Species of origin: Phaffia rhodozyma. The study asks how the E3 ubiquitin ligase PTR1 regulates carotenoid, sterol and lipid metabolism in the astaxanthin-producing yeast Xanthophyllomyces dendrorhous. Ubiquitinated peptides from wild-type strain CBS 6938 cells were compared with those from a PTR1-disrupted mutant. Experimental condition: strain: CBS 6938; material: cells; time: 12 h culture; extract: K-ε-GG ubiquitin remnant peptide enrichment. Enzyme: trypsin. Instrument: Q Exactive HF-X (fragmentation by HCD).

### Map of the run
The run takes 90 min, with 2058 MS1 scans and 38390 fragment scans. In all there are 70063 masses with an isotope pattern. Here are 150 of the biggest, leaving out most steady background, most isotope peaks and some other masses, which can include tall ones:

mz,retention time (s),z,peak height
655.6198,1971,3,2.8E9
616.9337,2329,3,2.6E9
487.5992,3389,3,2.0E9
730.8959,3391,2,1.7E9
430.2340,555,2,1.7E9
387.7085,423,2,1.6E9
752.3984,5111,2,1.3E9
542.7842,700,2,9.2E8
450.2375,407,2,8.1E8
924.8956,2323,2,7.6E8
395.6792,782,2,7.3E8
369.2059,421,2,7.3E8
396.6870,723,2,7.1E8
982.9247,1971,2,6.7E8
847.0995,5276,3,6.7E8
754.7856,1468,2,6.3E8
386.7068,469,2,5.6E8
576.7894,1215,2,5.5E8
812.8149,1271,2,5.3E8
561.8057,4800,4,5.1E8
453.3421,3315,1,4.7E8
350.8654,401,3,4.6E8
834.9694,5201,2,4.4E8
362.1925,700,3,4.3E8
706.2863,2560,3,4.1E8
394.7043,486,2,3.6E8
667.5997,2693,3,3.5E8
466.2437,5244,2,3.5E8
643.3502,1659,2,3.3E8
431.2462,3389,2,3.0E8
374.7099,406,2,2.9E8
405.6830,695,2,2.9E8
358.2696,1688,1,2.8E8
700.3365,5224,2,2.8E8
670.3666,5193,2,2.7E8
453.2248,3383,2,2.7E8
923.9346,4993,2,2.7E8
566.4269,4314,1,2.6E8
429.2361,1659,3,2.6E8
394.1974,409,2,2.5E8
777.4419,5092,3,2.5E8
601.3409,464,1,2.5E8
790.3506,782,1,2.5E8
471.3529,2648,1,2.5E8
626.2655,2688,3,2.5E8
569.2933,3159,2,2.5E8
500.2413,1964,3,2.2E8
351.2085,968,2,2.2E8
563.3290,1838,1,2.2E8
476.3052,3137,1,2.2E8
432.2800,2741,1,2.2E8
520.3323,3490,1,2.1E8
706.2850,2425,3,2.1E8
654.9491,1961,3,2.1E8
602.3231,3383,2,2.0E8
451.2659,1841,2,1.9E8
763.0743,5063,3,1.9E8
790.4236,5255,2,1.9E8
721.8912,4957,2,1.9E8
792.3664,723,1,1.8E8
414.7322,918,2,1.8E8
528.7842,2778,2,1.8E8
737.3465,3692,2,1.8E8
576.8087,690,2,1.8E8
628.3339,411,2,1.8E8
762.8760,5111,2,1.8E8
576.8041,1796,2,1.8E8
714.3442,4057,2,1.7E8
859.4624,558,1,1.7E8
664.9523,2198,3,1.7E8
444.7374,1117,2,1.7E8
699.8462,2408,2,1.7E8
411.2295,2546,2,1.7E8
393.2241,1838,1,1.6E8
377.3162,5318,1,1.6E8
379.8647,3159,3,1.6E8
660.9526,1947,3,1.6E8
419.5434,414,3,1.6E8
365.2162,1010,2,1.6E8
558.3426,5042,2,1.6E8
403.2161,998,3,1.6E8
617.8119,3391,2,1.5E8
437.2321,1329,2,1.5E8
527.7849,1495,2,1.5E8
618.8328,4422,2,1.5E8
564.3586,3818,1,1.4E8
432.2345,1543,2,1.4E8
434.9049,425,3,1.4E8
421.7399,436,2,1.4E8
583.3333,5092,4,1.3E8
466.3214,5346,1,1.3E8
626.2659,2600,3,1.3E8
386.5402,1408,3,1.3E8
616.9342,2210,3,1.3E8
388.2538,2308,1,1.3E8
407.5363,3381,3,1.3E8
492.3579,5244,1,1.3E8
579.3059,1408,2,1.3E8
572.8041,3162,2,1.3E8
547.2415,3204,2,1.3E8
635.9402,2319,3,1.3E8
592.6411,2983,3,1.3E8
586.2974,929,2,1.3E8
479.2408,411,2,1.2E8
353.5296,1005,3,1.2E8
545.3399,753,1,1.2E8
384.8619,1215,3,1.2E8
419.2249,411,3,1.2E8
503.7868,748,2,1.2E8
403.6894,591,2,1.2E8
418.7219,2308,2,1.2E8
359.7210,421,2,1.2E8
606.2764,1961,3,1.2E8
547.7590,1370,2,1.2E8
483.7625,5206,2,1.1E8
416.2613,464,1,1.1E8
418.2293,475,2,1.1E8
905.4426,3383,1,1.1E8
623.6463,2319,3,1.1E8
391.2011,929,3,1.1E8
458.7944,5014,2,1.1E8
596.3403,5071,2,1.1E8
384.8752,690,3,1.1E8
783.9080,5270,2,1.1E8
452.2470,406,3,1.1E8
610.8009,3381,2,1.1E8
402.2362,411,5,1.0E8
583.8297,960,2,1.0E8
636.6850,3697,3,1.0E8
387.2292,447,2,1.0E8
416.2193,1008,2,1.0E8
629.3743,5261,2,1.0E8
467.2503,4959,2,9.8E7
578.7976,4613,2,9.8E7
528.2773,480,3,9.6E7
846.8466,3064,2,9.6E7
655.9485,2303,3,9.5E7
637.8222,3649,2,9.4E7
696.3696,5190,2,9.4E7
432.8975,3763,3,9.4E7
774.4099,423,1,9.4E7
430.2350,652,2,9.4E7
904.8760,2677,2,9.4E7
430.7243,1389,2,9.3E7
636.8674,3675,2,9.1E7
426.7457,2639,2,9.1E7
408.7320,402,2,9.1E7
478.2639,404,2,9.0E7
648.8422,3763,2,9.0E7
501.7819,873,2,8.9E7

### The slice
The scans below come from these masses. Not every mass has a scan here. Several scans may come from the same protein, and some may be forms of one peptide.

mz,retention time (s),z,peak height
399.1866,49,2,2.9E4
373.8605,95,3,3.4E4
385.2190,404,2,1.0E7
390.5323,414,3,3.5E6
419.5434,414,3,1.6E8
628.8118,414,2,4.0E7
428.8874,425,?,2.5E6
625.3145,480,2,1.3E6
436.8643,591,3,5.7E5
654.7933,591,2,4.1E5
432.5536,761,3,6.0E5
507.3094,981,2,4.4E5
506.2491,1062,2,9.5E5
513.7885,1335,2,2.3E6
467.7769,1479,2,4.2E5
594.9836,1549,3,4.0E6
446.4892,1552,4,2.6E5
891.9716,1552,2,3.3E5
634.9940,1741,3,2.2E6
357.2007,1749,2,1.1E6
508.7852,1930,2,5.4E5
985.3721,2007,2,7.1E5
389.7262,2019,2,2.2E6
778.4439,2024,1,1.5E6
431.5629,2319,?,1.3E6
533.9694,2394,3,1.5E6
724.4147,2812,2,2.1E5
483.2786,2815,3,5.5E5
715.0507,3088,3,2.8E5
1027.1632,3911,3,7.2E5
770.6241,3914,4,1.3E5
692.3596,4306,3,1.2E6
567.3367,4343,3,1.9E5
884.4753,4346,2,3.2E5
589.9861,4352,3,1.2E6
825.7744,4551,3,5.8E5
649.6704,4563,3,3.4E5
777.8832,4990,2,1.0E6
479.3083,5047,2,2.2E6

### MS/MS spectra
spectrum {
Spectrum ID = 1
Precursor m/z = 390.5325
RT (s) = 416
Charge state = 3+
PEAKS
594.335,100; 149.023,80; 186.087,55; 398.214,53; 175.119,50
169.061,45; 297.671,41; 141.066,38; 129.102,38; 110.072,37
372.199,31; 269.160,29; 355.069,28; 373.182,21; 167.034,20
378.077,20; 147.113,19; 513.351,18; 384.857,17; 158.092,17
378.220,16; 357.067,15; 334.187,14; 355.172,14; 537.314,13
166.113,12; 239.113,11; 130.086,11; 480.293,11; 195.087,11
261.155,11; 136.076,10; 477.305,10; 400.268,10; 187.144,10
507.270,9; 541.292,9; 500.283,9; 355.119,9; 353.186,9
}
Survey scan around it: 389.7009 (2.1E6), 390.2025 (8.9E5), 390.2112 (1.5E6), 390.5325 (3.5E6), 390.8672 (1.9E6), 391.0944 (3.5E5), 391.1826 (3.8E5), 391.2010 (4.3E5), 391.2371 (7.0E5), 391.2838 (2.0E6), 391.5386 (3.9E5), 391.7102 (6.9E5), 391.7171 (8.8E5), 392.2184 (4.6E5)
Potential peptides:
1) C[Carbamidomethyl]GHSSQLRPK - 0.50
2) something unlisted - 0.50
Protein: Ubiquitin (UBI, X5DCD1, Phaffia rhodozyma), if the peptide is right
Assignments: 147.113 is y1+ | 400.268 is y3+ | 513.351 is y4+ | 355.119 is b3+ | 129.102 is y1-H2O+ | 130.086 is y1-NH3+ | 169.061 is b3-H2O++ | 384.857 is precursor-NH3+++ | 110.072 is imm(H)

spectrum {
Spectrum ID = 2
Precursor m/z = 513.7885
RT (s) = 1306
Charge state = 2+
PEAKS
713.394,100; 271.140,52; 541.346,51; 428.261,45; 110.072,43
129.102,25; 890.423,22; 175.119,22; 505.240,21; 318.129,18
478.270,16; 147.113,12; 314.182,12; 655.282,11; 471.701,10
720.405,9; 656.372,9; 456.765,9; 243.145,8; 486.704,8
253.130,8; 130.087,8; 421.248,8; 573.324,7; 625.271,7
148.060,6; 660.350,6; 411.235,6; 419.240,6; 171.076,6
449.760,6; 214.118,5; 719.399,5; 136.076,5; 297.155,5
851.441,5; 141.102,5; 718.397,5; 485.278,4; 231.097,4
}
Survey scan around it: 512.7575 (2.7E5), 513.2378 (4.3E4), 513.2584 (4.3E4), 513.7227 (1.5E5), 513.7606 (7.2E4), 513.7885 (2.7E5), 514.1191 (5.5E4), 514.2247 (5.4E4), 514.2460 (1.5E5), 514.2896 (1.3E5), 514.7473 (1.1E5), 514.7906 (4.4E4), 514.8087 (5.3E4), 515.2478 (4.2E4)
Potential peptides:
1) AK[GG]GDIPGVR - 0.99
Protein: 40s ribosomal protein s23 (A0A0F7SK38, Phaffia rhodozyma)
Assignments: 175.119 is y1+ | 428.261 is y4+ | 541.346 is y5+ | 656.372 is y6+ | 713.394 is y7+ | 478.270 is y8++ | 314.182 is b2+ | 411.235 is y4-NH3+ | 297.155 is b2-NH3+

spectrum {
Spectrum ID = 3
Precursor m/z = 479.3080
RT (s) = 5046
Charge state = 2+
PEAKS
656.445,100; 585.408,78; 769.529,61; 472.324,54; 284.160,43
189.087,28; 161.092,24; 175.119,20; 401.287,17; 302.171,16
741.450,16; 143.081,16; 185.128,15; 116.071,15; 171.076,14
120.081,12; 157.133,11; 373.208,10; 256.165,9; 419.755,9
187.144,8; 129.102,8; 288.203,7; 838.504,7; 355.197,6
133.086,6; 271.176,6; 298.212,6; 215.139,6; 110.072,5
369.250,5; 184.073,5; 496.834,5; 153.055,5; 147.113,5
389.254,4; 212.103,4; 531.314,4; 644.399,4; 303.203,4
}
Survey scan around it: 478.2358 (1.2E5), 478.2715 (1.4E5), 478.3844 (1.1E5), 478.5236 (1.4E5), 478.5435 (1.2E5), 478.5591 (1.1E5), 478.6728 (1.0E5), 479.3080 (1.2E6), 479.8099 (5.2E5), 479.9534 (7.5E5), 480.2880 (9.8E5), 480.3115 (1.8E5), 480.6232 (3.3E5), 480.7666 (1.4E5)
Potential peptides:
1) STLALALLR - 0.99
Protein: Multidrug resistance-associated protein/mitoxantrone resistance protein, ABC superfamily (A0A0F7SQI2, Phaffia rhodozyma)
Assignments: 175.119 is y1+ | 288.203 is y2+ | 401.287 is y3+ | 472.324 is y4+ | 585.408 is y5+ | 656.445 is y6+ | 769.529 is y7+ | 189.087 is b2+ | 302.171 is b3+ | 373.208 is b4+ | 271.176 is y2-NH3+ | 171.076 is b2-H2O+ | 284.160 is b3-H2O+ | 355.197 is b4-H2O+ | 161.092 is a2+ | 157.133 is LA-CO internal | 185.128 is LA internal | 187.144 is TL-CO internal | 215.139 is TL internal | 256.165 is ALA internal | 298.212 is LAL internal | 369.250 is LALA internal

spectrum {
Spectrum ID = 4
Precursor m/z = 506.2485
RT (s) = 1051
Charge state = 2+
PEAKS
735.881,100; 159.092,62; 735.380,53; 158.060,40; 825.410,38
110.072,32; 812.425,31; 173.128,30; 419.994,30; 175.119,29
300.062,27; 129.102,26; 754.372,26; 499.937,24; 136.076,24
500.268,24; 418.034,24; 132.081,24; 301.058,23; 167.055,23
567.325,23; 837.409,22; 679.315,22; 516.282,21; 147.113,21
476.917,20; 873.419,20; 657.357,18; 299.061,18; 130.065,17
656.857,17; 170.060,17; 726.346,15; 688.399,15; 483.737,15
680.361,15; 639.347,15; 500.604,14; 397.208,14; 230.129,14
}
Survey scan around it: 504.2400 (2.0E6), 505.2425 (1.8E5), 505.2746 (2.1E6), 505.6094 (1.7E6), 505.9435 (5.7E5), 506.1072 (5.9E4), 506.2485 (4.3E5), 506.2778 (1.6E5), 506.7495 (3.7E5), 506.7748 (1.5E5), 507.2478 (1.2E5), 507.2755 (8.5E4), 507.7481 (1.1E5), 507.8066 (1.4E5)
Potential peptides:
1) WADK[GG]SYK - 0.99
Protein: 40s ribosomal protein s23 (A0A0F7SK38, Phaffia rhodozyma)
Assignments: 147.113 is y1+ | 397.208 is y3+ | 639.347 is y4+ | 754.372 is y5+ | 825.410 is y6+ | 129.102 is y1-H2O+ | 230.129 is a2+ | 136.076 is imm(Y) | 159.092 is imm(W)

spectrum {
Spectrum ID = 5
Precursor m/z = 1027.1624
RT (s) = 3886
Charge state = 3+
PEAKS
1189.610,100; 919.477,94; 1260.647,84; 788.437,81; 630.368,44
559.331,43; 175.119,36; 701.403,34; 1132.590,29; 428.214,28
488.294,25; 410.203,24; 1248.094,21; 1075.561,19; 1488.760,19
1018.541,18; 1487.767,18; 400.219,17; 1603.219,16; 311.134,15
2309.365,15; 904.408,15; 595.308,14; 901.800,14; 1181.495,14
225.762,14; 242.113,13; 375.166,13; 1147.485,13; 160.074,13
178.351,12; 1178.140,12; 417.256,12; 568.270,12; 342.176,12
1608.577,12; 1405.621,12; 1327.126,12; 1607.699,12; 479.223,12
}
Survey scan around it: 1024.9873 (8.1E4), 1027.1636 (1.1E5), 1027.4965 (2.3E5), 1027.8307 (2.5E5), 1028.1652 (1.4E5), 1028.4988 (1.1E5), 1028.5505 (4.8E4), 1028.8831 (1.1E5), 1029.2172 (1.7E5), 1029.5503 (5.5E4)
Potential peptides:
1) GPSSVSAGSSSAGDGSLSTGGIAGGGVMSAAAAK[GG]R - 0.99
Protein: Uncharacterized protein (A0A0F7SHJ6, Phaffia rhodozyma)
Assignments: 175.119 is y1+ | 417.256 is y2+ | 488.294 is y3+ | 559.331 is y4+ | 630.368 is y5+ | 701.403 is y6+ | 788.437 is y7+ | 919.477 is y8+ | 1018.541 is y9+ | 1075.561 is y10+ | 1132.590 is y11+ | 1189.610 is y12+ | 595.308 is y12++ | 1260.647 is y13+ | 1487.767 is y16+ | 242.113 is b3+ | 428.214 is b5+ | 904.408 is b11+ | 1147.485 is b14+ | 311.134 is b4-H2O+ | 410.203 is b5-H2O+ | 568.270 is b7-H2O+ | 400.219 is a5+ | 1488.760 is y16+ M+1

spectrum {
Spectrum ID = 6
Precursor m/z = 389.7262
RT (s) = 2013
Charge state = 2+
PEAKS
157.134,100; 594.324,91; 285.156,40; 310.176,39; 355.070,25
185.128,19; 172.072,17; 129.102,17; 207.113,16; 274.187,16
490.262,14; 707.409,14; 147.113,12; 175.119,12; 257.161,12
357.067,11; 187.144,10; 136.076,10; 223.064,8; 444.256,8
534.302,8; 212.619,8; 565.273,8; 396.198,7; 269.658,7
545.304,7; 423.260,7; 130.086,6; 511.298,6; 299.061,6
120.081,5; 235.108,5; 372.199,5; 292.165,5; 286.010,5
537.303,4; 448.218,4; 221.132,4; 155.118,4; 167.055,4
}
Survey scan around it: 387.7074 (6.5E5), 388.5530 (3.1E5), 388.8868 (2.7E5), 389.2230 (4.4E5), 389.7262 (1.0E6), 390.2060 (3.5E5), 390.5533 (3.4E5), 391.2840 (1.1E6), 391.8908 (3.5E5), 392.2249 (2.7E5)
Potential peptides:
1) ALGNIYK - 0.99
Protein: 40s ribosomal protein s23 (A0A0F7SK38, Phaffia rhodozyma)
Assignments: 147.113 is y1+ | 310.176 is y2+ | 423.260 is y3+ | 537.303 is y4+ | 594.324 is y5+ | 707.409 is y6+ | 185.128 is b2+ | 129.102 is y1-H2O+ | 130.086 is y1-NH3+ | 292.165 is y2-H2O+ | 157.134 is a2+ | 172.072 is GN internal | 285.156 is LGN internal | 448.218 is GNIY internal | 136.076 is imm(Y)

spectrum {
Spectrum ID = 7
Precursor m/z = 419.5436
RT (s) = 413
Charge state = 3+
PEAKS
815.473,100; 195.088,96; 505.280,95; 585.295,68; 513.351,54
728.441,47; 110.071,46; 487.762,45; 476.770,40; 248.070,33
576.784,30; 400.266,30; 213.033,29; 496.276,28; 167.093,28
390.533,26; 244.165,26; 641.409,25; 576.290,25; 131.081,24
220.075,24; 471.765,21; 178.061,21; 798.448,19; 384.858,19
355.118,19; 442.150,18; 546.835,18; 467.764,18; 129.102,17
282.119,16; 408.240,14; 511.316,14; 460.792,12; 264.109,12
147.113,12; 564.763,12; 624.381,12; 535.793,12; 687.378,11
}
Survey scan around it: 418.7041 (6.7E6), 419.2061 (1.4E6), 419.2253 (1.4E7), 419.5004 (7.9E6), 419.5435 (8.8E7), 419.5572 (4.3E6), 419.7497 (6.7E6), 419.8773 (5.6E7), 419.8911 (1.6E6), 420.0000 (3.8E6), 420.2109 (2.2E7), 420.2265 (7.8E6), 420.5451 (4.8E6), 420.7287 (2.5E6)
Potential peptides:
1) SC[Carbamidomethyl]GHSSQLRPK - 0.99
Protein: Ubiquitin (UBI, X5DCD1, Phaffia rhodozyma)
Assignments: 147.113 is y1+ | 244.165 is y2+ | 400.266 is y3+ | 513.351 is y4+ | 641.409 is y5+ | 728.441 is y6+ | 815.473 is y7+ | 408.240 is y7++ | 476.770 is y8++ | 505.280 is y9++ | 585.295 is y10++ | 390.533 is y10+++ | 248.070 is b2+ | 442.150 is b4+ | 129.102 is y1-H2O+ | 624.381 is y5-NH3+ | 798.448 is y7-NH3+ | 467.764 is y8-H2O++ | 496.276 is y9-H2O++ | 576.290 is y10-H2O++ | 576.784 is y10-NH3++ | 220.075 is a2+ | 167.093 is GH-CO internal | 195.088 is GH internal | 264.109 is GHS-H2O internal | 282.119 is GHS internal | 355.118 is C[Carbamidomethyl]GH internal | 110.071 is imm(H)

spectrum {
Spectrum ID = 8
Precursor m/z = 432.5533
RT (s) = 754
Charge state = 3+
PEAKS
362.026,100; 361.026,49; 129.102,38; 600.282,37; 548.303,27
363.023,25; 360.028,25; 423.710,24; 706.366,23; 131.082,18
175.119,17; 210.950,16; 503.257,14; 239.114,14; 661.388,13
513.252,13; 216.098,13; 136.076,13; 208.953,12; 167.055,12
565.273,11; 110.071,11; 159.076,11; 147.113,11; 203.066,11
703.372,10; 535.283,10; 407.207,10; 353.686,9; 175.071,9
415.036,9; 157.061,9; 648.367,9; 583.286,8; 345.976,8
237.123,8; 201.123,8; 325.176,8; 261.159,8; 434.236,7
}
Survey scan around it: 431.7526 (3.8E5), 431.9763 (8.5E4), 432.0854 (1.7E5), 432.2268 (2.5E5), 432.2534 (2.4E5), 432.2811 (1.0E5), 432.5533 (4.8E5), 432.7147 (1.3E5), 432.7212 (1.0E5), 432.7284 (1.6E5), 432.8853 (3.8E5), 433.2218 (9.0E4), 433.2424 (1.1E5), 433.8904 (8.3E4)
Potential peptides:
1) THSGLSISSNHR - 0.90
Protein: non-specific serine/threonine protein kinase (A0A0F7ST32, Phaffia rhodozyma)
Assignments: 175.119 is y1+ | 513.252 is y4+ | 600.282 is y5+ | 239.114 is b2+ | 583.286 is b6+ | 565.273 is b6-H2O+ | 110.071 is imm(H)

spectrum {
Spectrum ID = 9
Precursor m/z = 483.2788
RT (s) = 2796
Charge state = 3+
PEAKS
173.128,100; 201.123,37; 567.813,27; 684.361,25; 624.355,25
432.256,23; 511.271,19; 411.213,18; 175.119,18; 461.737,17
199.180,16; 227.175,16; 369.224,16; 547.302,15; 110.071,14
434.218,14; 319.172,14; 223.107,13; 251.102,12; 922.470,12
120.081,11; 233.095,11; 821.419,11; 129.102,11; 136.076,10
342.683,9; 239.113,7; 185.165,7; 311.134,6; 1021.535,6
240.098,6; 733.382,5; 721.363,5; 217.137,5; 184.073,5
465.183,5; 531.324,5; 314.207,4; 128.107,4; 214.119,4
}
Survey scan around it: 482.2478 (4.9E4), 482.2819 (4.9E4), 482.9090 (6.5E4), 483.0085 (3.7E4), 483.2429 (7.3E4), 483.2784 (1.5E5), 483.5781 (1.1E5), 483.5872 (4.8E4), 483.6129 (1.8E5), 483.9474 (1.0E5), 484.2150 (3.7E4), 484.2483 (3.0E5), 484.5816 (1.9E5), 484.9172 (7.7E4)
Potential peptides:
1) TVILVTHHIGMAR - 0.99
Protein: Multidrug resistance-associated protein/mitoxantrone resistance protein, ABC superfamily (A0A0F7SQI2, Phaffia rhodozyma)
Assignments: 175.119 is y1+ | 434.218 is y4+ | 547.302 is y5+ | 684.361 is y6+ | 342.683 is y6++ | 821.419 is y7+ | 411.213 is y7++ | 922.470 is y8+ | 461.737 is y8++ | 1021.535 is y9+ | 511.271 is y9++ | 567.813 is y10++ | 624.355 is y11++ | 201.123 is b2+ | 314.207 is b3+ | 173.128 is a2+ | 199.180 is IL-CO internal | 227.175 is IL internal | 239.113 is TH internal | 110.071 is imm(H)

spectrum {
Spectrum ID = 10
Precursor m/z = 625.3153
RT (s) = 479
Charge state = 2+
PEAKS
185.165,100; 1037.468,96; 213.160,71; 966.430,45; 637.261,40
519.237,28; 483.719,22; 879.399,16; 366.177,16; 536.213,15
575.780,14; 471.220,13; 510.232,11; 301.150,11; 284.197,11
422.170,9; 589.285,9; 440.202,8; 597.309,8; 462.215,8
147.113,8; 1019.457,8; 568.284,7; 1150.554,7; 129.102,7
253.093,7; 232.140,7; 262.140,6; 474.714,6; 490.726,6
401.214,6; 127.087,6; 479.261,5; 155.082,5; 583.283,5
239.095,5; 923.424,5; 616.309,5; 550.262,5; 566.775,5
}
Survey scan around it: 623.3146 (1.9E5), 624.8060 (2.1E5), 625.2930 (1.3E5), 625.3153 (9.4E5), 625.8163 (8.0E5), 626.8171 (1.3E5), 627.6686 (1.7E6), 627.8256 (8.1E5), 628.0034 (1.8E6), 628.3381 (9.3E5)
Potential peptides:
1) VLASK[GG]TNC[Carbamidomethyl]DK - 0.99
Protein: Ubiquitin (UBI, X5DCD1, Phaffia rhodozyma)
Assignments: 147.113 is y1+ | 262.140 is y2+ | 422.170 is y3+ | 536.213 is y4+ | 637.261 is y5+ | 879.399 is y6+ | 440.202 is y6++ | 966.430 is y7+ | 483.719 is y7++ | 1037.468 is y8+ | 519.237 is y8++ | 1150.554 is y9+ | 575.780 is y9++ | 213.160 is b2+ | 284.197 is b3+ | 129.102 is y1-H2O+ | 474.714 is y7-H2O++ | 1019.457 is y8-H2O+ | 510.232 is y8-H2O++ | 566.775 is y9-H2O++ | 185.165 is a2+ | 616.309 is precursor-H2O++ | 401.214 is ASK[GG] internal

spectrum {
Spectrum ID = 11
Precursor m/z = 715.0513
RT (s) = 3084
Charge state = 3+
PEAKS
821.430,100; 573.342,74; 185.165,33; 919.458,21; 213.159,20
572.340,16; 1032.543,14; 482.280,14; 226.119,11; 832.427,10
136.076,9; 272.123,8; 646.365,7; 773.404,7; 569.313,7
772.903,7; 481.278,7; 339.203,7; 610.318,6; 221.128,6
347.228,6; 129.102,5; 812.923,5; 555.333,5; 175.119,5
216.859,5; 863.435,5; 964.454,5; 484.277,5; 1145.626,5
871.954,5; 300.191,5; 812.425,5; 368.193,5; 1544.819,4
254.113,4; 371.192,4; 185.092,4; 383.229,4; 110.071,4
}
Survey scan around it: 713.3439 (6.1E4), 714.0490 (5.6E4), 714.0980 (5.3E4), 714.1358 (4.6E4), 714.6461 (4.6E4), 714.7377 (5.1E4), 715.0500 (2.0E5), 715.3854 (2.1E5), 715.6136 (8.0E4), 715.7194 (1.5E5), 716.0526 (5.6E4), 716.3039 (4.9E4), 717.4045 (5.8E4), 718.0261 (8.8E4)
Potential peptides:
1) IVSTTPPSSQILSGEGK[GG]TAR - 0.99
Protein: non-specific serine/threonine protein kinase (A0A0F7ST32, Phaffia rhodozyma)
Assignments: 175.119 is y1+ | 646.365 is y5+ | 832.427 is y7+ | 919.458 is y8+ | 1032.543 is y9+ | 1145.626 is y10+ | 772.903 is y14++ | 821.430 is y15++ | 871.954 is y16++ | 213.159 is b2+ | 300.191 is b3+ | 812.425 is y15-H2O++ | 812.923 is y15-NH3++ | 863.435 is y16-NH3++ | 383.229 is b4-H2O+ | 484.277 is b5-H2O+ | 185.165 is a2+ | 185.092 is PS internal | 254.113 is PSS-H2O internal | 272.123 is PSS internal | 610.318 is PPSSQI internal | 773.404 is y14++ M+1

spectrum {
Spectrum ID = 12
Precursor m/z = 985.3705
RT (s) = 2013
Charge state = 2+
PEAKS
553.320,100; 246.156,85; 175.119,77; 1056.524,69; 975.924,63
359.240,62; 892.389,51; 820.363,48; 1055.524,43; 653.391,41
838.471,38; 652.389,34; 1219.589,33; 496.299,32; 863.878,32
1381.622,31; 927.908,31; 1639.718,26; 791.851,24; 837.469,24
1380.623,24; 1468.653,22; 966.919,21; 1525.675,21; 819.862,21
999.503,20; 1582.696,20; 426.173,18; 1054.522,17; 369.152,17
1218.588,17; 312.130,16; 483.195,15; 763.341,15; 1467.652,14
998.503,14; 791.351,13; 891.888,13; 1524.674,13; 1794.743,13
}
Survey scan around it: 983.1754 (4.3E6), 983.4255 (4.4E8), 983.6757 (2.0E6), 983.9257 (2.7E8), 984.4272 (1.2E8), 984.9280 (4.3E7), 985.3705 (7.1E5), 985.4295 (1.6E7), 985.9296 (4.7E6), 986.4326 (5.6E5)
Potential peptides: not identified

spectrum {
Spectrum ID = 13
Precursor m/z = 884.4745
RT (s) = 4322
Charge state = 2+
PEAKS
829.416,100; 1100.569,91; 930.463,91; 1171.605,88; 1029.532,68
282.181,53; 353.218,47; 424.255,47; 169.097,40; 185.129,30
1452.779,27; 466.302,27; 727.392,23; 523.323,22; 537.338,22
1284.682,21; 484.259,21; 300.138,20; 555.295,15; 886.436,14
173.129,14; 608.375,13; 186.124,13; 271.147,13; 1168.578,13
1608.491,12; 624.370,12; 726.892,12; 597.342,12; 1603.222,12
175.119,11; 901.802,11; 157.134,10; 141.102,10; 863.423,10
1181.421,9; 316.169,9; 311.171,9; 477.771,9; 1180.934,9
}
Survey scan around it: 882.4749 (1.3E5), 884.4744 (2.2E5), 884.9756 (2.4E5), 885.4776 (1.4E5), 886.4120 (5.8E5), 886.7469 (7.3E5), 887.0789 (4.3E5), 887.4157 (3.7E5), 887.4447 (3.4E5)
Potential peptides:
1) LAMPALAAVTPGEK[GG]ER - 0.99
Protein: non-specific serine/threonine protein kinase (A0A0F7ST32, Phaffia rhodozyma)
Assignments: 175.119 is y1+ | 829.416 is y6+ | 930.463 is y7+ | 1029.532 is y8+ | 1100.569 is y9+ | 1171.605 is y10+ | 1284.682 is y11+ | 1452.779 is y13+ | 726.892 is y13++ | 185.129 is b2+ | 316.169 is b3+ | 484.259 is b5+ | 597.342 is b6+ | 157.134 is a2+ | 141.102 is PA-CO internal | 169.097 is PA internal | 282.181 is PAL internal | 300.138 is AMP internal | 353.218 is PALA internal | 424.255 is PALAA internal | 523.323 is PALAAV internal

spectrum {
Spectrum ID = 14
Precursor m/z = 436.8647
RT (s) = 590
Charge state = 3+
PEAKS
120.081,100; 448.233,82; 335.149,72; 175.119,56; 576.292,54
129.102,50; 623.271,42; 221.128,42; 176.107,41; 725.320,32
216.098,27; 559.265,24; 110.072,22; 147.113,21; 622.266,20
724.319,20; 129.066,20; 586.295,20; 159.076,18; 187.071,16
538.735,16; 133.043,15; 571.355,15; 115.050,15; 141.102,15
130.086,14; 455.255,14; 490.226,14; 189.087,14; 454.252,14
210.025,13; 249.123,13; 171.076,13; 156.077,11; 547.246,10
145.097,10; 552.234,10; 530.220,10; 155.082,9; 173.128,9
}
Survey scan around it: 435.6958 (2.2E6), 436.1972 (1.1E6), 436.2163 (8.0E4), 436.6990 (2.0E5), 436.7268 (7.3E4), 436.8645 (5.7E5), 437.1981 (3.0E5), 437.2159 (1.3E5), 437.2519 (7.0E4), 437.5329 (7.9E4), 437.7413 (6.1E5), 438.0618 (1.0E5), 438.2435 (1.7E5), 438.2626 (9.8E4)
Potential peptides:
1) TNC[Carbamidomethyl]DK[GG]QIC[Carbamidomethyl]R - 0.99
Protein: Ubiquitin (UBI, X5DCD1, Phaffia rhodozyma)
Assignments: 175.119 is y1+ | 335.149 is y2+ | 448.233 is y3+ | 576.292 is y4+ | 547.246 is y7++ | 216.098 is b2+ | 559.265 is y4-NH3+ | 538.735 is y7-NH3++ | 133.043 is imm(C(cam))

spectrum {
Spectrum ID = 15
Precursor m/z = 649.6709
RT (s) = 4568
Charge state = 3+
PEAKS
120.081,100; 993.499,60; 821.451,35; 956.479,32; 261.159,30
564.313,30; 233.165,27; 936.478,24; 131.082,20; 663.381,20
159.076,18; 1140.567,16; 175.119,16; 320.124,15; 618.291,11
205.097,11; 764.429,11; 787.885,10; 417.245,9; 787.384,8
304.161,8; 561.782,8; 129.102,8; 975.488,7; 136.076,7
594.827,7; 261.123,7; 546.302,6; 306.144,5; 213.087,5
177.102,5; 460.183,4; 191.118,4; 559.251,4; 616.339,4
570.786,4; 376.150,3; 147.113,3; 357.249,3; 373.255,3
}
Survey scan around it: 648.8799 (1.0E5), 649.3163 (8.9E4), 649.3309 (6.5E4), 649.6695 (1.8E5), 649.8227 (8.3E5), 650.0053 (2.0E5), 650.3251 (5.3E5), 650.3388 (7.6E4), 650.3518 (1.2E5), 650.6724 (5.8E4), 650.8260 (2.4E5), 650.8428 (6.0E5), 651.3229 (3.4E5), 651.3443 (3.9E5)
Potential peptides:
1) LFLPDYK[GG]PNEQDVVR - 0.90
Protein: Guanine nucleotide-binding protein alpha-2 subunit (A0A0F7SHS9, Phaffia rhodozyma)
Assignments: 175.119 is y1+ | 373.255 is y3+ | 616.339 is y5+ | 956.479 is y8+ | 787.384 is y12++ | 261.159 is b2+ | 787.885 is b12++ | 233.165 is a2+ | 376.150 is PDY internal | 618.291 is PDYK[GG] internal | 120.081 is imm(F) | 136.076 is imm(Y)
Probable co-eluting peptide: SAFGDGTVFIER (2+, m/z 649.82): 159.076 is b2+ | 304.161 is y2+ | 306.144 is b3+ | 417.245 is y3+ | 564.313 is y4+ | 663.381 is y5+ | 764.429 is y6+ | 821.451 is y7+ | 936.478 is y8+ | 993.499 is y9+ | 1140.567 is y10+

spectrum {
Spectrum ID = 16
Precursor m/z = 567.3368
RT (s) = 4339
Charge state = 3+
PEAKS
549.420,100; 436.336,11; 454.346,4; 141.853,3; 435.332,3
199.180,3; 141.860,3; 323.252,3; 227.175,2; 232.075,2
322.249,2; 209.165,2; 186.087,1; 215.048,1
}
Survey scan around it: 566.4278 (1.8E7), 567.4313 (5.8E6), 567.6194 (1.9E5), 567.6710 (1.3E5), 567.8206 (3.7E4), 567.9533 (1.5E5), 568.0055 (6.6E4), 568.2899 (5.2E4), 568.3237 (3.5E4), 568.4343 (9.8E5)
Potential peptides:
1) LLLLGAGESGK[GG]STVLK - 0.45
2) LLLLGAGESGKSTVLK[GG] - 0.10
3) something unlisted - 0.45
Protein: Guanine nucleotide-binding protein alpha-2 subunit (A0A0F7SHS9, Phaffia rhodozyma), if the peptide is right
Assignments (best match): 227.175 is b2+ | 209.165 is b2-H2O+ | 322.249 is b3-H2O+ | 435.332 is b4-H2O+ | 199.180 is a2+

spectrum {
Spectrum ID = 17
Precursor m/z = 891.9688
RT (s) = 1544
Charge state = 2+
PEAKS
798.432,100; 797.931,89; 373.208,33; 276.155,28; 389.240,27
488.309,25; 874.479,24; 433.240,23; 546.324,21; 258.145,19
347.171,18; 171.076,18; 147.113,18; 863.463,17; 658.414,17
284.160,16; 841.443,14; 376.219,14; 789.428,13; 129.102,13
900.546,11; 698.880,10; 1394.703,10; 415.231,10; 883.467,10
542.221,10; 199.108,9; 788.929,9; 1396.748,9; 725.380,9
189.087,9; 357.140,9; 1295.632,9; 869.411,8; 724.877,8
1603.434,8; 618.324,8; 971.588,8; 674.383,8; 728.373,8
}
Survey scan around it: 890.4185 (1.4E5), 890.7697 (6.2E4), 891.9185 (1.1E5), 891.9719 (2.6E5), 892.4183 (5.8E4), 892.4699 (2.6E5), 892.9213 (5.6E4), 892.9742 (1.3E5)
Potential peptides:
1) TSPTGGSSHAK[GG]GIVLEK - 0.99
Protein: 40s ribosomal protein s23 (A0A0F7SK38, Phaffia rhodozyma)
Assignments: 147.113 is y1+ | 276.155 is y2+ | 389.240 is y3+ | 488.309 is y4+ | 658.414 is y6+ | 900.546 is y7+ | 971.588 is y8+ | 1396.748 is y13+ | 698.880 is y13++ | 797.931 is y15++ | 841.443 is y16++ | 189.087 is b2+ | 1295.632 is b13+ | 1394.703 is b14+ | 129.102 is y1-H2O+ | 788.929 is y15-H2O++ | 171.076 is b2-H2O+ | 258.145 is a3+ | 199.108 is PT internal | 789.428 is y15-H2O++ M+1 | 798.432 is y15++ M+1

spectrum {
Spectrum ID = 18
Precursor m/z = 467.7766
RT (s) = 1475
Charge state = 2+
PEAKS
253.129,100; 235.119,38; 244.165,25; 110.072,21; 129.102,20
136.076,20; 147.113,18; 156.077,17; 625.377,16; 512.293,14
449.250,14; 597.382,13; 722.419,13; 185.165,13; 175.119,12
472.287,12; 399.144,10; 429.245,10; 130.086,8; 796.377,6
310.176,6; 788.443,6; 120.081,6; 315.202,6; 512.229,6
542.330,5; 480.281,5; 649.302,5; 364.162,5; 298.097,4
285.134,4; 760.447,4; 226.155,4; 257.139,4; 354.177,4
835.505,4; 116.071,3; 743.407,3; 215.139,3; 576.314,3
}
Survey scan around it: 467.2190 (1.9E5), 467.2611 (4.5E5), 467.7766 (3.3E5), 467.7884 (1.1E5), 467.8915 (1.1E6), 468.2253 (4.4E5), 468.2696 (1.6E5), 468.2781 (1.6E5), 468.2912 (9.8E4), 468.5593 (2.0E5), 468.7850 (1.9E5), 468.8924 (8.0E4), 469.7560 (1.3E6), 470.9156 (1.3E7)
Potential peptides:
1) RALGNIYK - 0.65
2) something unlisted - 0.35
Protein: 40s ribosomal protein s23 (A0A0F7SK38, Phaffia rhodozyma), if the peptide is right
Assignments: 147.113 is y1+ | 310.176 is y2+ | 512.293 is b5+ | 625.377 is b6+ | 788.443 is b7+ | 129.102 is y1-H2O+ | 130.086 is y1-NH3+ | 597.382 is a6+ | 760.447 is a7+ | 136.076 is imm(Y)
Probable co-eluting peptide: TC[Carbamidomethyl]HLM[Oxidation]SNINAPK (3+, m/z 467.89): 244.165 is y2+ | 315.202 is y3+ | 399.144 is b3+ | 429.245 is y4+ | 512.229 is b4+ | 542.330 is y5+ | 743.407 is y7+

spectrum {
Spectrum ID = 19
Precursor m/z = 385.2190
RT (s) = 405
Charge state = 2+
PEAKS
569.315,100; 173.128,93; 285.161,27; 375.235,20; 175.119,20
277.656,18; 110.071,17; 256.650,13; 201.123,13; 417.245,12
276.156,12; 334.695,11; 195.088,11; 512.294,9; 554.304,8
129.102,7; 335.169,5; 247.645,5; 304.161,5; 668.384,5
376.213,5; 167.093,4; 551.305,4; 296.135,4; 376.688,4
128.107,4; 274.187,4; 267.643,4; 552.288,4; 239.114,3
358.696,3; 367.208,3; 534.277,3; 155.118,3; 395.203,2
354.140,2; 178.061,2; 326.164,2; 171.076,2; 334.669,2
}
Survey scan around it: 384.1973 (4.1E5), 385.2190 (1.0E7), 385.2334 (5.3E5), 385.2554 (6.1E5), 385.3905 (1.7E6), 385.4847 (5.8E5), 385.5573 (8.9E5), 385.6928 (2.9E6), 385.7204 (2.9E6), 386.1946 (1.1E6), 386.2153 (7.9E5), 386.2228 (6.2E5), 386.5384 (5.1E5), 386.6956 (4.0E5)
Potential peptides:
1) TVGHTVR - 0.99
Protein: Uncharacterized conserved protein (A0A0F7SFU7, Phaffia rhodozyma)
Assignments: 175.119 is y1+ | 274.187 is y2+ | 375.235 is y3+ | 512.294 is y4+ | 256.650 is y4++ | 569.315 is y5+ | 285.161 is y5++ | 668.384 is y6+ | 334.695 is y6++ | 201.123 is b2+ | 395.203 is b4+ | 247.645 is y4-H2O++ | 551.305 is y5-H2O+ | 552.288 is y5-NH3+ | 276.156 is y5-H2O++ | 173.128 is a2+ | 367.208 is a4+ | 376.213 is precursor-H2O++ | 167.093 is GH-CO internal | 195.088 is GH internal | 239.114 is HT internal | 296.135 is GHT internal | 110.071 is imm(H)

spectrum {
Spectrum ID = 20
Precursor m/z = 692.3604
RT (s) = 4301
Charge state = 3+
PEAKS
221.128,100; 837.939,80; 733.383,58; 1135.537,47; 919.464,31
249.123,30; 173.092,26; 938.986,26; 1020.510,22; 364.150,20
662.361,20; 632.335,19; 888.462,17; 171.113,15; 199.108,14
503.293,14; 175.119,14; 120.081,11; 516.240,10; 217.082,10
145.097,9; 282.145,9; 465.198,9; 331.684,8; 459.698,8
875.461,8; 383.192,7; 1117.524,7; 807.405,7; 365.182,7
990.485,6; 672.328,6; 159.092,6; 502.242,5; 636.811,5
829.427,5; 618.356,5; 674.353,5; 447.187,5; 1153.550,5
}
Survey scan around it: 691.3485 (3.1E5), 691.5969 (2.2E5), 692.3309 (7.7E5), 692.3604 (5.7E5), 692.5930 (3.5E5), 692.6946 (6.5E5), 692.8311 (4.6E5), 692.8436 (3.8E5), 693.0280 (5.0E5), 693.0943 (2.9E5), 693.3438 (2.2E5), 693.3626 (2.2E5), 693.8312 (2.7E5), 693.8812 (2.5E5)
Potential peptides:
1) TPTTPSFRPNSNIPVGSFR - 0.90
Protein: non-specific serine/threonine protein kinase (A0A0F7ST32, Phaffia rhodozyma)
Assignments: 175.119 is y1+ | 662.361 is y6+ | 331.684 is y6++ | 837.939 is y15++ | 938.986 is y17++ | 199.108 is b2+ | 888.462 is b8+ | 829.427 is y15-NH3++ | 282.145 is b3-H2O+ | 383.192 is b4-H2O+ | 171.113 is a2+ | 120.081 is imm(F)
Probable co-eluting peptide: TFDTWTESQLR (2+, m/z 692.33): 249.123 is b2+ | 364.150 is b3+ | 465.198 is b4+ | 503.293 is y4+ | 632.335 is y5+ | 733.383 is y6+ | 919.464 is y7+ | 1020.510 is y8+ | 1135.537 is y9+

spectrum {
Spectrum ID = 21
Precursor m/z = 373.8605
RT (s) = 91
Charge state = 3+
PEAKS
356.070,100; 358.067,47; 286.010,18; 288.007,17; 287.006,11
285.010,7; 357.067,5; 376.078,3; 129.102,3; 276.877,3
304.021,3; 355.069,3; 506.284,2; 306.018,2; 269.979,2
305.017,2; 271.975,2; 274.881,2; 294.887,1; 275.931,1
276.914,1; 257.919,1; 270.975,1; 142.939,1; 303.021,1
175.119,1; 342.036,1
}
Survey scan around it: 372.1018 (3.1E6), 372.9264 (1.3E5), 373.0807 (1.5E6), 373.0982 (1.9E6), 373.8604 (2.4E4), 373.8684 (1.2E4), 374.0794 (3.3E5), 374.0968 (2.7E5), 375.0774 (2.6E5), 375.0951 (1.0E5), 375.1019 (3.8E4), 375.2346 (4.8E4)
Potential peptides: no peptide assigned

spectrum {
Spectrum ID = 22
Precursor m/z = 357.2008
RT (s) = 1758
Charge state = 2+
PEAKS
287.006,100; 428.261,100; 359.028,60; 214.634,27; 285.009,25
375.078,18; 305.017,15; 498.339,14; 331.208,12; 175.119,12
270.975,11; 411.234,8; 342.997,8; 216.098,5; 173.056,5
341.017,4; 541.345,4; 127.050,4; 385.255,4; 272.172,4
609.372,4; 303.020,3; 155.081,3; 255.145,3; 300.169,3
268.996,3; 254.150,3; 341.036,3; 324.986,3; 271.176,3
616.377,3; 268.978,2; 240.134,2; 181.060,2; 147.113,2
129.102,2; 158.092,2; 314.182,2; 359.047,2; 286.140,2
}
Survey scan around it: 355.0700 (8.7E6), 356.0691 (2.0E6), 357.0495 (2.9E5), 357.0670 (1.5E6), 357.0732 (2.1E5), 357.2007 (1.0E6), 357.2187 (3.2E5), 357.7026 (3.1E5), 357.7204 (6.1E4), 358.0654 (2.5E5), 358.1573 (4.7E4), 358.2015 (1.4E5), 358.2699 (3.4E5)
Against scan 2, the neutral mass is about 313.18 Da lighter. Shared peaks include scan 2's y1+, y4+ and y5+.
Potential peptides:
1) GDIPGVR - 0.95
Protein: 40s ribosomal protein s23 (A0A0F7SK38, Phaffia rhodozyma)
Assignments: 175.119 is y1+ | 331.208 is y3+ | 428.261 is y4+ | 214.634 is y4++ | 541.345 is y5+ | 271.176 is y5++ | 173.056 is b2+ | 286.140 is b3+ | 158.092 is y1-NH3+ | 314.182 is y3-NH3+ | 411.234 is y4-NH3+ | 254.150 is PGV internal

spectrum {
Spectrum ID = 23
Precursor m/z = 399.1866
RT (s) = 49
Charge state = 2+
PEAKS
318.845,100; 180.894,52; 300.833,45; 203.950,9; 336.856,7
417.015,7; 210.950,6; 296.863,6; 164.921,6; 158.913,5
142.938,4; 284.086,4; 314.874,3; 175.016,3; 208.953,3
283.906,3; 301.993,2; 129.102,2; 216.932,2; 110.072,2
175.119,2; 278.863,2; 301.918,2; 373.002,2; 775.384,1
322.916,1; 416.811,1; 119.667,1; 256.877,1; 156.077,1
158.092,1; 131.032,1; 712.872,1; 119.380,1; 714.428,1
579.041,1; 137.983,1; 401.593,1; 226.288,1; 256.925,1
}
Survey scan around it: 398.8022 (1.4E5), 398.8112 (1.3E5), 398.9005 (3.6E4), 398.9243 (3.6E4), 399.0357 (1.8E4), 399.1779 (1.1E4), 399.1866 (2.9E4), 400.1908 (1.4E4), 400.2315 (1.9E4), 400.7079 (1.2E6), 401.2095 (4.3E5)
Potential peptides: unidentified

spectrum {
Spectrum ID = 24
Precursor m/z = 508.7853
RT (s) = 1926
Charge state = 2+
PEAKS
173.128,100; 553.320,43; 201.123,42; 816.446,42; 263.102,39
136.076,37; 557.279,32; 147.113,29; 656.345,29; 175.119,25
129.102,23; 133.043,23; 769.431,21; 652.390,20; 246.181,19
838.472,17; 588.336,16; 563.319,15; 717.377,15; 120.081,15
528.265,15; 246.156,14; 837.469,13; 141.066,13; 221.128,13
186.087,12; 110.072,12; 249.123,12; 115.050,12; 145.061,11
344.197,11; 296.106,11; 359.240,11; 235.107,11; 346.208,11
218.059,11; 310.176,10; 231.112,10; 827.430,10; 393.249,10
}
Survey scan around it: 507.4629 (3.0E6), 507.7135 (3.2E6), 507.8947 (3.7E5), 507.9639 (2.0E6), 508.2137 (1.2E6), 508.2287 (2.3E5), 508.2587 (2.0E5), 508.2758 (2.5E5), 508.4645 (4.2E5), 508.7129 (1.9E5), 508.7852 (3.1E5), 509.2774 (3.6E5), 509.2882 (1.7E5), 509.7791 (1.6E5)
Potential peptides:
1) TVVEIEAQK - 0.99
Protein: Uncharacterized conserved protein (A0A0F7SFU7, Phaffia rhodozyma)
Assignments: 147.113 is y1+ | 346.208 is y3+ | 588.336 is y5+ | 717.377 is y6+ | 816.446 is y7+ | 201.123 is b2+ | 129.102 is y1-H2O+ | 173.128 is a2+

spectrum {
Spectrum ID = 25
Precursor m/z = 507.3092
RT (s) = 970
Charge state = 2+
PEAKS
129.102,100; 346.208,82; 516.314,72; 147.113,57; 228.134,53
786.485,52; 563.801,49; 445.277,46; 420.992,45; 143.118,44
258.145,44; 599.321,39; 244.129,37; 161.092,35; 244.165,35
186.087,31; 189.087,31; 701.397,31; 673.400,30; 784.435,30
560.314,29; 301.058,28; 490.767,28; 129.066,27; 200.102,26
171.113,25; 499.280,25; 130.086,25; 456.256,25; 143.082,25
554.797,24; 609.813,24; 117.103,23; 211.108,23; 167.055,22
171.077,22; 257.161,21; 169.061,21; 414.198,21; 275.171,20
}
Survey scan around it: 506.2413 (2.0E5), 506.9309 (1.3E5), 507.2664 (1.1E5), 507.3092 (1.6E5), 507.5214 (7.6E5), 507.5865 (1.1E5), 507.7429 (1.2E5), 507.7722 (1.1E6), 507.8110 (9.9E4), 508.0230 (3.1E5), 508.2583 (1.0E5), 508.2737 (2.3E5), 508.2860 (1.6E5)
Potential peptides:
1) VQLIK[GG]NGK - 0.98
Protein: 40s ribosomal protein s23 (A0A0F7SK38, Phaffia rhodozyma)
Assignments: 147.113 is y1+ | 560.314 is y4+ | 673.400 is y5+ | 786.485 is y6+ | 228.134 is b2+ | 129.102 is y1-H2O+ | 130.086 is y1-NH3+ | 211.108 is b2-NH3+

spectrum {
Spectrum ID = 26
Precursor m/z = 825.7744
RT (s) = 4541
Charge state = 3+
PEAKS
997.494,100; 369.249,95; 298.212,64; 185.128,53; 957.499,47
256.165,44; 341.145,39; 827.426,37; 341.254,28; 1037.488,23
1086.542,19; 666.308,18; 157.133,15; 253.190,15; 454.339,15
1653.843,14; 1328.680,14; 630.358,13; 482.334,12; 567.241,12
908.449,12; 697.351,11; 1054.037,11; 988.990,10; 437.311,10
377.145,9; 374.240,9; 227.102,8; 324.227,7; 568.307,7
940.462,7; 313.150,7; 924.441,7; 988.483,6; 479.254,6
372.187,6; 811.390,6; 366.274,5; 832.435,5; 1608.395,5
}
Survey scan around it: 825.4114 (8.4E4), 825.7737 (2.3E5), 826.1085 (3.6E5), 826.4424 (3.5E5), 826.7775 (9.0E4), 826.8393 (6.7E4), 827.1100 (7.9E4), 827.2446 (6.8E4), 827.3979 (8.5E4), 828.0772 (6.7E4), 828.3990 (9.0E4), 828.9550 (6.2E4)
Potential peptides:
1) IALALPGGEPEVK[GG]EPTEGAQNIK - 0.90
Protein: Gtp binding protein (A0A0F7SH58, Phaffia rhodozyma)
Assignments: 374.240 is y3+ | 630.358 is y6+ | 957.499 is y9+ | 479.254 is y9++ | 1086.542 is y10+ | 1328.680 is y11+ | 1653.843 is y14+ | 827.426 is y14++ | 997.494 is y18++ | 1054.037 is y19++ | 185.128 is b2+ | 298.212 is b3+ | 369.249 is b4+ | 482.334 is b5+ | 988.483 is y18-H2O++ | 988.990 is y18-NH3++ | 157.133 is a2+ | 341.254 is a4+ | 454.339 is a5+ | 227.102 is EP internal | 256.165 is ALA internal | 341.145 is PGGE internal | 372.187 is K[GG]E internal | 567.241 is PGGEPE internal | 568.307 is PEVK[GG] internal | 697.351 is PEVK[GG]E internal

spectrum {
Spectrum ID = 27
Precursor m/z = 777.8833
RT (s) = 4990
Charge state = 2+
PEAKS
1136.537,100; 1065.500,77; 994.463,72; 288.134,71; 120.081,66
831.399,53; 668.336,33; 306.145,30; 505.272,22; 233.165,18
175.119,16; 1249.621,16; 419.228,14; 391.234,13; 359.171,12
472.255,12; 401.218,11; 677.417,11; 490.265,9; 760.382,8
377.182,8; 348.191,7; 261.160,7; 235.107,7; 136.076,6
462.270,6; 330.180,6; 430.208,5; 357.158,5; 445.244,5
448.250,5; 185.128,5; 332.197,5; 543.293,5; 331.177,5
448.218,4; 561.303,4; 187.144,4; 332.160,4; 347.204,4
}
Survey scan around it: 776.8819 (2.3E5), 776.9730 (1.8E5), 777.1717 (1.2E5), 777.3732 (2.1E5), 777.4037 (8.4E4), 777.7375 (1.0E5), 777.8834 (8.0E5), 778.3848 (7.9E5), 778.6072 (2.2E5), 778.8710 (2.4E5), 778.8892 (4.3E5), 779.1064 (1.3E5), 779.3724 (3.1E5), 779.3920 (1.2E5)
Potential peptides:
1) ASFIAAYYYGTTAR - 0.99
Protein: Membrane-associated, eicosanoid/glutathione metabolism (MAPEG) protein (A0A0F7SJL2, Phaffia rhodozyma)
Assignments: 175.119 is y1+ | 347.204 is y3+ | 448.250 is y4+ | 505.272 is y5+ | 668.336 is y6+ | 831.399 is y7+ | 994.463 is y8+ | 1065.500 is y9+ | 1136.537 is y10+ | 1249.621 is y11+ | 306.145 is b3+ | 419.228 is b4+ | 490.265 is b5+ | 561.303 is b6+ | 330.180 is y3-NH3+ | 288.134 is b3-H2O+ | 401.218 is b4-H2O+ | 472.255 is b5-H2O+ | 543.293 is b6-H2O+ | 391.234 is a4+ | 462.270 is a5+ | 185.128 is IA internal | 233.165 is FI-CO internal | 235.107 is SF internal | 261.160 is FI internal | 332.197 is FIA internal | 348.191 is SFI internal | 120.081 is imm(F) | 136.076 is imm(Y)

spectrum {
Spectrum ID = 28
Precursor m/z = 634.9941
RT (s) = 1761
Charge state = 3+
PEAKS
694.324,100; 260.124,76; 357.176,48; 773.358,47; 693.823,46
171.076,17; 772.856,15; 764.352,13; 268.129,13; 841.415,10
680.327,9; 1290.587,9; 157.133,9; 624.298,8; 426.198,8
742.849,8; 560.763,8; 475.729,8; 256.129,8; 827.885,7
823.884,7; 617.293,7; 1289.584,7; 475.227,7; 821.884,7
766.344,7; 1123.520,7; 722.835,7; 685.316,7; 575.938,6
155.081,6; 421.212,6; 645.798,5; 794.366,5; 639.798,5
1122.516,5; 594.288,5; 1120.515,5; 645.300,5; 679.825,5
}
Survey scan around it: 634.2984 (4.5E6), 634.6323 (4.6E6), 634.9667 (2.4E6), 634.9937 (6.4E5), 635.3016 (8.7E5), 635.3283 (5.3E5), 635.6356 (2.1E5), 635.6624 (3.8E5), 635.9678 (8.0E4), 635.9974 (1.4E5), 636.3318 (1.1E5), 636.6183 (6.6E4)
Potential peptides:
1) ALGNIYK[GG]TSPTGGSSHAK - 0.55
2) something unlisted - 0.45
Protein: 40s ribosomal protein s23 (A0A0F7SK38, Phaffia rhodozyma), if the peptide is right
Assignments: 841.415 is y9+ | 421.212 is y9++ | 157.133 is a2+

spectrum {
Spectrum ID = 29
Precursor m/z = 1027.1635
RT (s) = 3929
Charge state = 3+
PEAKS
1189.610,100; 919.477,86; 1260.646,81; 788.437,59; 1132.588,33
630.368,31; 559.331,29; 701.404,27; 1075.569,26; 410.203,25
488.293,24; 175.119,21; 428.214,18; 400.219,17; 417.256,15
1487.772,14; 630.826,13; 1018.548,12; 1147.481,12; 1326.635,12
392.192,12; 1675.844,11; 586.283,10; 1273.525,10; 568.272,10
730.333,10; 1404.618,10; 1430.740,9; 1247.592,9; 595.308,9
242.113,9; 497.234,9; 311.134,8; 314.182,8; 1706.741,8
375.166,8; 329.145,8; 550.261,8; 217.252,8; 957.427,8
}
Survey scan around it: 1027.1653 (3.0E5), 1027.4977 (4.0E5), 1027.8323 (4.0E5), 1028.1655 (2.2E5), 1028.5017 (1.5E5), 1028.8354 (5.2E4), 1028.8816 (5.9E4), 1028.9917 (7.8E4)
The same precursor as scan 5. Recurring here: that scan's y8+, y9+, y10+, y11+, y12+, y12++, y13+ and y16+.
Potential peptides:
1) GPSSVSAGSSSAGDGSLSTGGIAGGGVMSAAAAK[GG]R - 0.99
Protein: Uncharacterized protein (A0A0F7SHJ6, Phaffia rhodozyma)
Assignments: 175.119 is y1+ | 417.256 is y2+ | 488.293 is y3+ | 559.331 is y4+ | 630.368 is y5+ | 701.404 is y6+ | 788.437 is y7+ | 919.477 is y8+ | 1018.548 is y9+ | 1075.569 is y10+ | 1132.588 is y11+ | 1189.610 is y12+ | 595.308 is y12++ | 1260.646 is y13+ | 630.826 is y13++ | 1430.740 is y15+ | 1487.772 is y16+ | 1675.844 is y18+ | 1247.592 is y28++ | 1326.635 is y30++ | 242.113 is b3+ | 329.145 is b4+ | 428.214 is b5+ | 586.283 is b7+ | 730.333 is b9+ | 1147.481 is b14+ | 1404.618 is b17+ | 1706.741 is b21+ | 311.134 is b4-H2O+ | 410.203 is b5-H2O+ | 497.234 is b6-H2O+ | 568.272 is b7-H2O+ | 957.427 is b12-H2O+ | 1273.525 is b16-H2O+ | 400.219 is a5+ | 314.182 is AK[GG] internal

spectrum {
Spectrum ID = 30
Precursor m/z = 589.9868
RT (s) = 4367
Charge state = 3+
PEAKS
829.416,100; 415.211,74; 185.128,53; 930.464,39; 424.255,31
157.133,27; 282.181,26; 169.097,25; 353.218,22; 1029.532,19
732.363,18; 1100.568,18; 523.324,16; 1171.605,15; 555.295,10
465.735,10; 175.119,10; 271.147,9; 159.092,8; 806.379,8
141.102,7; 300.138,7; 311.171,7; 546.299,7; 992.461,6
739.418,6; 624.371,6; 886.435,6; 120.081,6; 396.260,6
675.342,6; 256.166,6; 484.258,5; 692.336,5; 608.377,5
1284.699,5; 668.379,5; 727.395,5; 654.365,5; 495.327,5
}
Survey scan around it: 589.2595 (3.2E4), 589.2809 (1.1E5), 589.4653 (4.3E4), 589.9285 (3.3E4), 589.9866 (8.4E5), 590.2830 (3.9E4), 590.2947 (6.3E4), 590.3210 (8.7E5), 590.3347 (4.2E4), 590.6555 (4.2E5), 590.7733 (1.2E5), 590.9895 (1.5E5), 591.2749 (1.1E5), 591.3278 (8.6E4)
Same neutral mass as scan 13, in a different charge state. The peaks in common include that scan's b5+, y1+, y6+, y7+, y8+, y9+, y10+ and y11+.
Potential peptides:
1) LAMPALAAVTPGEK[GG]ER - 0.99
Protein: non-specific serine/threonine protein kinase (A0A0F7ST32, Phaffia rhodozyma)
Assignments: 175.119 is y1+ | 546.299 is y3+ | 675.342 is y4+ | 732.363 is y5+ | 829.416 is y6+ | 415.211 is y6++ | 930.464 is y7+ | 465.735 is y7++ | 1029.532 is y8+ | 1100.568 is y9+ | 1171.605 is y10+ | 1284.699 is y11+ | 185.128 is b2+ | 484.258 is b5+ | 668.379 is b7+ | 739.418 is b8+ | 157.133 is a2+ | 141.102 is PA-CO internal | 169.097 is PA internal | 256.166 is ALA internal | 282.181 is PAL internal | 300.138 is AMP internal | 353.218 is PALA internal | 424.255 is PALAA internal | 523.324 is PALAAV internal

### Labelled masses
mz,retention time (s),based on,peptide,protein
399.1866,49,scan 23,unlabelled,-
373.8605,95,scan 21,unlabelled,-
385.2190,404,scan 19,TVGHTVR,Uncharacterized conserved protein (A0A0F7SFU7)
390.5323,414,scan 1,C[Carbamidomethyl]GHSSQLRPK (only a guess),"UBI, if the peptide is right"
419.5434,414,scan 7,SC[Carbamidomethyl]GHSSQLRPK,UBI
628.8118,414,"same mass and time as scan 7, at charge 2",SC[Carbamidomethyl]GHSSQLRPK,UBI
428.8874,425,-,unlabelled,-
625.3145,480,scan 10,VLASK[GG]TNC[Carbamidomethyl]DK,UBI
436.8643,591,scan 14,TNC[Carbamidomethyl]DK[GG]QIC[Carbamidomethyl]R,UBI
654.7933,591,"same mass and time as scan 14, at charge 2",TNC[Carbamidomethyl]DK[GG]QIC[Carbamidomethyl]R,UBI
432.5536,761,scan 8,THSGLSISSNHR,non-specific serine/threonine protein kinase (A0A0F7ST32)
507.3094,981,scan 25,VQLIK[GG]NGK,40s ribosomal protein s23 (A0A0F7SK38)
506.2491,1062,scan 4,WADK[GG]SYK,40s ribosomal protein s23 (A0A0F7SK38)
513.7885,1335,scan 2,AK[GG]GDIPGVR,40s ribosomal protein s23 (A0A0F7SK38)
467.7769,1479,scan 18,RALGNIYK (uncertain),"40s ribosomal protein s23 (A0A0F7SK38), if the peptide is right"
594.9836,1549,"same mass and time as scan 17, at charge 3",TSPTGGSSHAK[GG]GIVLEK,40s ribosomal protein s23 (A0A0F7SK38)
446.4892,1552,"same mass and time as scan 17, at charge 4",TSPTGGSSHAK[GG]GIVLEK,40s ribosomal protein s23 (A0A0F7SK38)
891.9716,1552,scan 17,TSPTGGSSHAK[GG]GIVLEK,40s ribosomal protein s23 (A0A0F7SK38)
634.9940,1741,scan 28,ALGNIYK[GG]TSPTGGSSHAK (uncertain),"40s ribosomal protein s23 (A0A0F7SK38), if the peptide is right"
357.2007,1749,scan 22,GDIPGVR,40s ribosomal protein s23 (A0A0F7SK38)
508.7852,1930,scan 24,TVVEIEAQK,Uncharacterized conserved protein (A0A0F7SFU7)
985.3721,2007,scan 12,unlabelled,-
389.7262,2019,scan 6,ALGNIYK,40s ribosomal protein s23 (A0A0F7SK38)
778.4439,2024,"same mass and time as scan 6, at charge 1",ALGNIYK,40s ribosomal protein s23 (A0A0F7SK38)
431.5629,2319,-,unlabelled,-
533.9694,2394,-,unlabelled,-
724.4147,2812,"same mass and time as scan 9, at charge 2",TVILVTHHIGMAR,"Multidrug resistance-associated protein/mitoxantrone resistance protein, ABC superfamily (A0A0F7SQI2)"
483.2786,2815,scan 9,TVILVTHHIGMAR,"Multidrug resistance-associated protein/mitoxantrone resistance protein, ABC superfamily (A0A0F7SQI2)"
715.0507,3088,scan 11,IVSTTPPSSQILSGEGK[GG]TAR,non-specific serine/threonine protein kinase (A0A0F7ST32)
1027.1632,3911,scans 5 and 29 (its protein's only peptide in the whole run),GPSSVSAGSSSAGDGSLSTGGIAGGGVMSAAAAK[GG]R,Uncharacterized protein (A0A0F7SHJ6) (rests on one peptide)
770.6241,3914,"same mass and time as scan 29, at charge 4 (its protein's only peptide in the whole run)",GPSSVSAGSSSAGDGSLSTGGIAGGGVMSAAAAK[GG]R,Uncharacterized protein (A0A0F7SHJ6) (rests on one peptide)
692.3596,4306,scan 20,TPTTPSFRPNSNIPVGSFR,non-specific serine/threonine protein kinase (A0A0F7ST32)
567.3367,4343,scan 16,LLLLGAGESGK[GG]STVLK (only a guess),"Guanine nucleotide-binding protein alpha-2 subunit (A0A0F7SHS9), if the peptide is right"
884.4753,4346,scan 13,LAMPALAAVTPGEK[GG]ER,non-specific serine/threonine protein kinase (A0A0F7ST32)
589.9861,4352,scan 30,LAMPALAAVTPGEK[GG]ER,non-specific serine/threonine protein kinase (A0A0F7ST32)
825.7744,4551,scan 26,IALALPGGEPEVK[GG]EPTEGAQNIK,Gtp binding protein (A0A0F7SH58)
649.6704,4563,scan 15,LFLPDYK[GG]PNEQDVVR,Guanine nucleotide-binding protein alpha-2 subunit (A0A0F7SHS9)
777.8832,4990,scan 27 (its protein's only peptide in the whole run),ASFIAAYYYGTTAR,"Membrane-associated, eicosanoid/glutathione metabolism (MAPEG) protein (A0A0F7SJL2) (rests on one peptide)"
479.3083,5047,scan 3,STLALALLR,"Multidrug resistance-associated protein/mitoxantrone resistance protein, ABC superfamily (A0A0F7SQI2)"

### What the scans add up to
- Scans 2, 4, 6, 17, 22 and 25: 6 peptides of 40s ribosomal protein s23 (A0A0F7SK38, Phaffia rhodozyma). These scans cover residues 57-63, 66-89, 107-114 and 146-154 of its 178 residues. Scans 18 and 28 may belong here too.
- Scans 3 and 9: 2 peptides of Multidrug resistance-associated protein/mitoxantrone resistance protein, ABC superfamily (A0A0F7SQI2, Phaffia rhodozyma). These scans cover residues 875-887 and 1340-1348 of its 1556 residues.
- Scans 7, 10 and 14: 3 peptides of Ubiquitin (UBI, X5DCD1, Phaffia rhodozyma). These scans cover residues 84-97 and 114-124 of its 128 residues. Scan 1 may belong here too.
- Scans 8, 11, 13, 20 and 30: 4 peptides of non-specific serine/threonine protein kinase (A0A0F7ST32, Phaffia rhodozyma). These scans cover residues 672-683, 1028-1046, 1097-1112 and 1160-1179 of its 1429 residues.
- Scans 19 and 24: 2 peptides of Uncharacterized conserved protein (A0A0F7SFU7, Phaffia rhodozyma). These scans cover residues 154-162 and 227-233 of its 609 residues.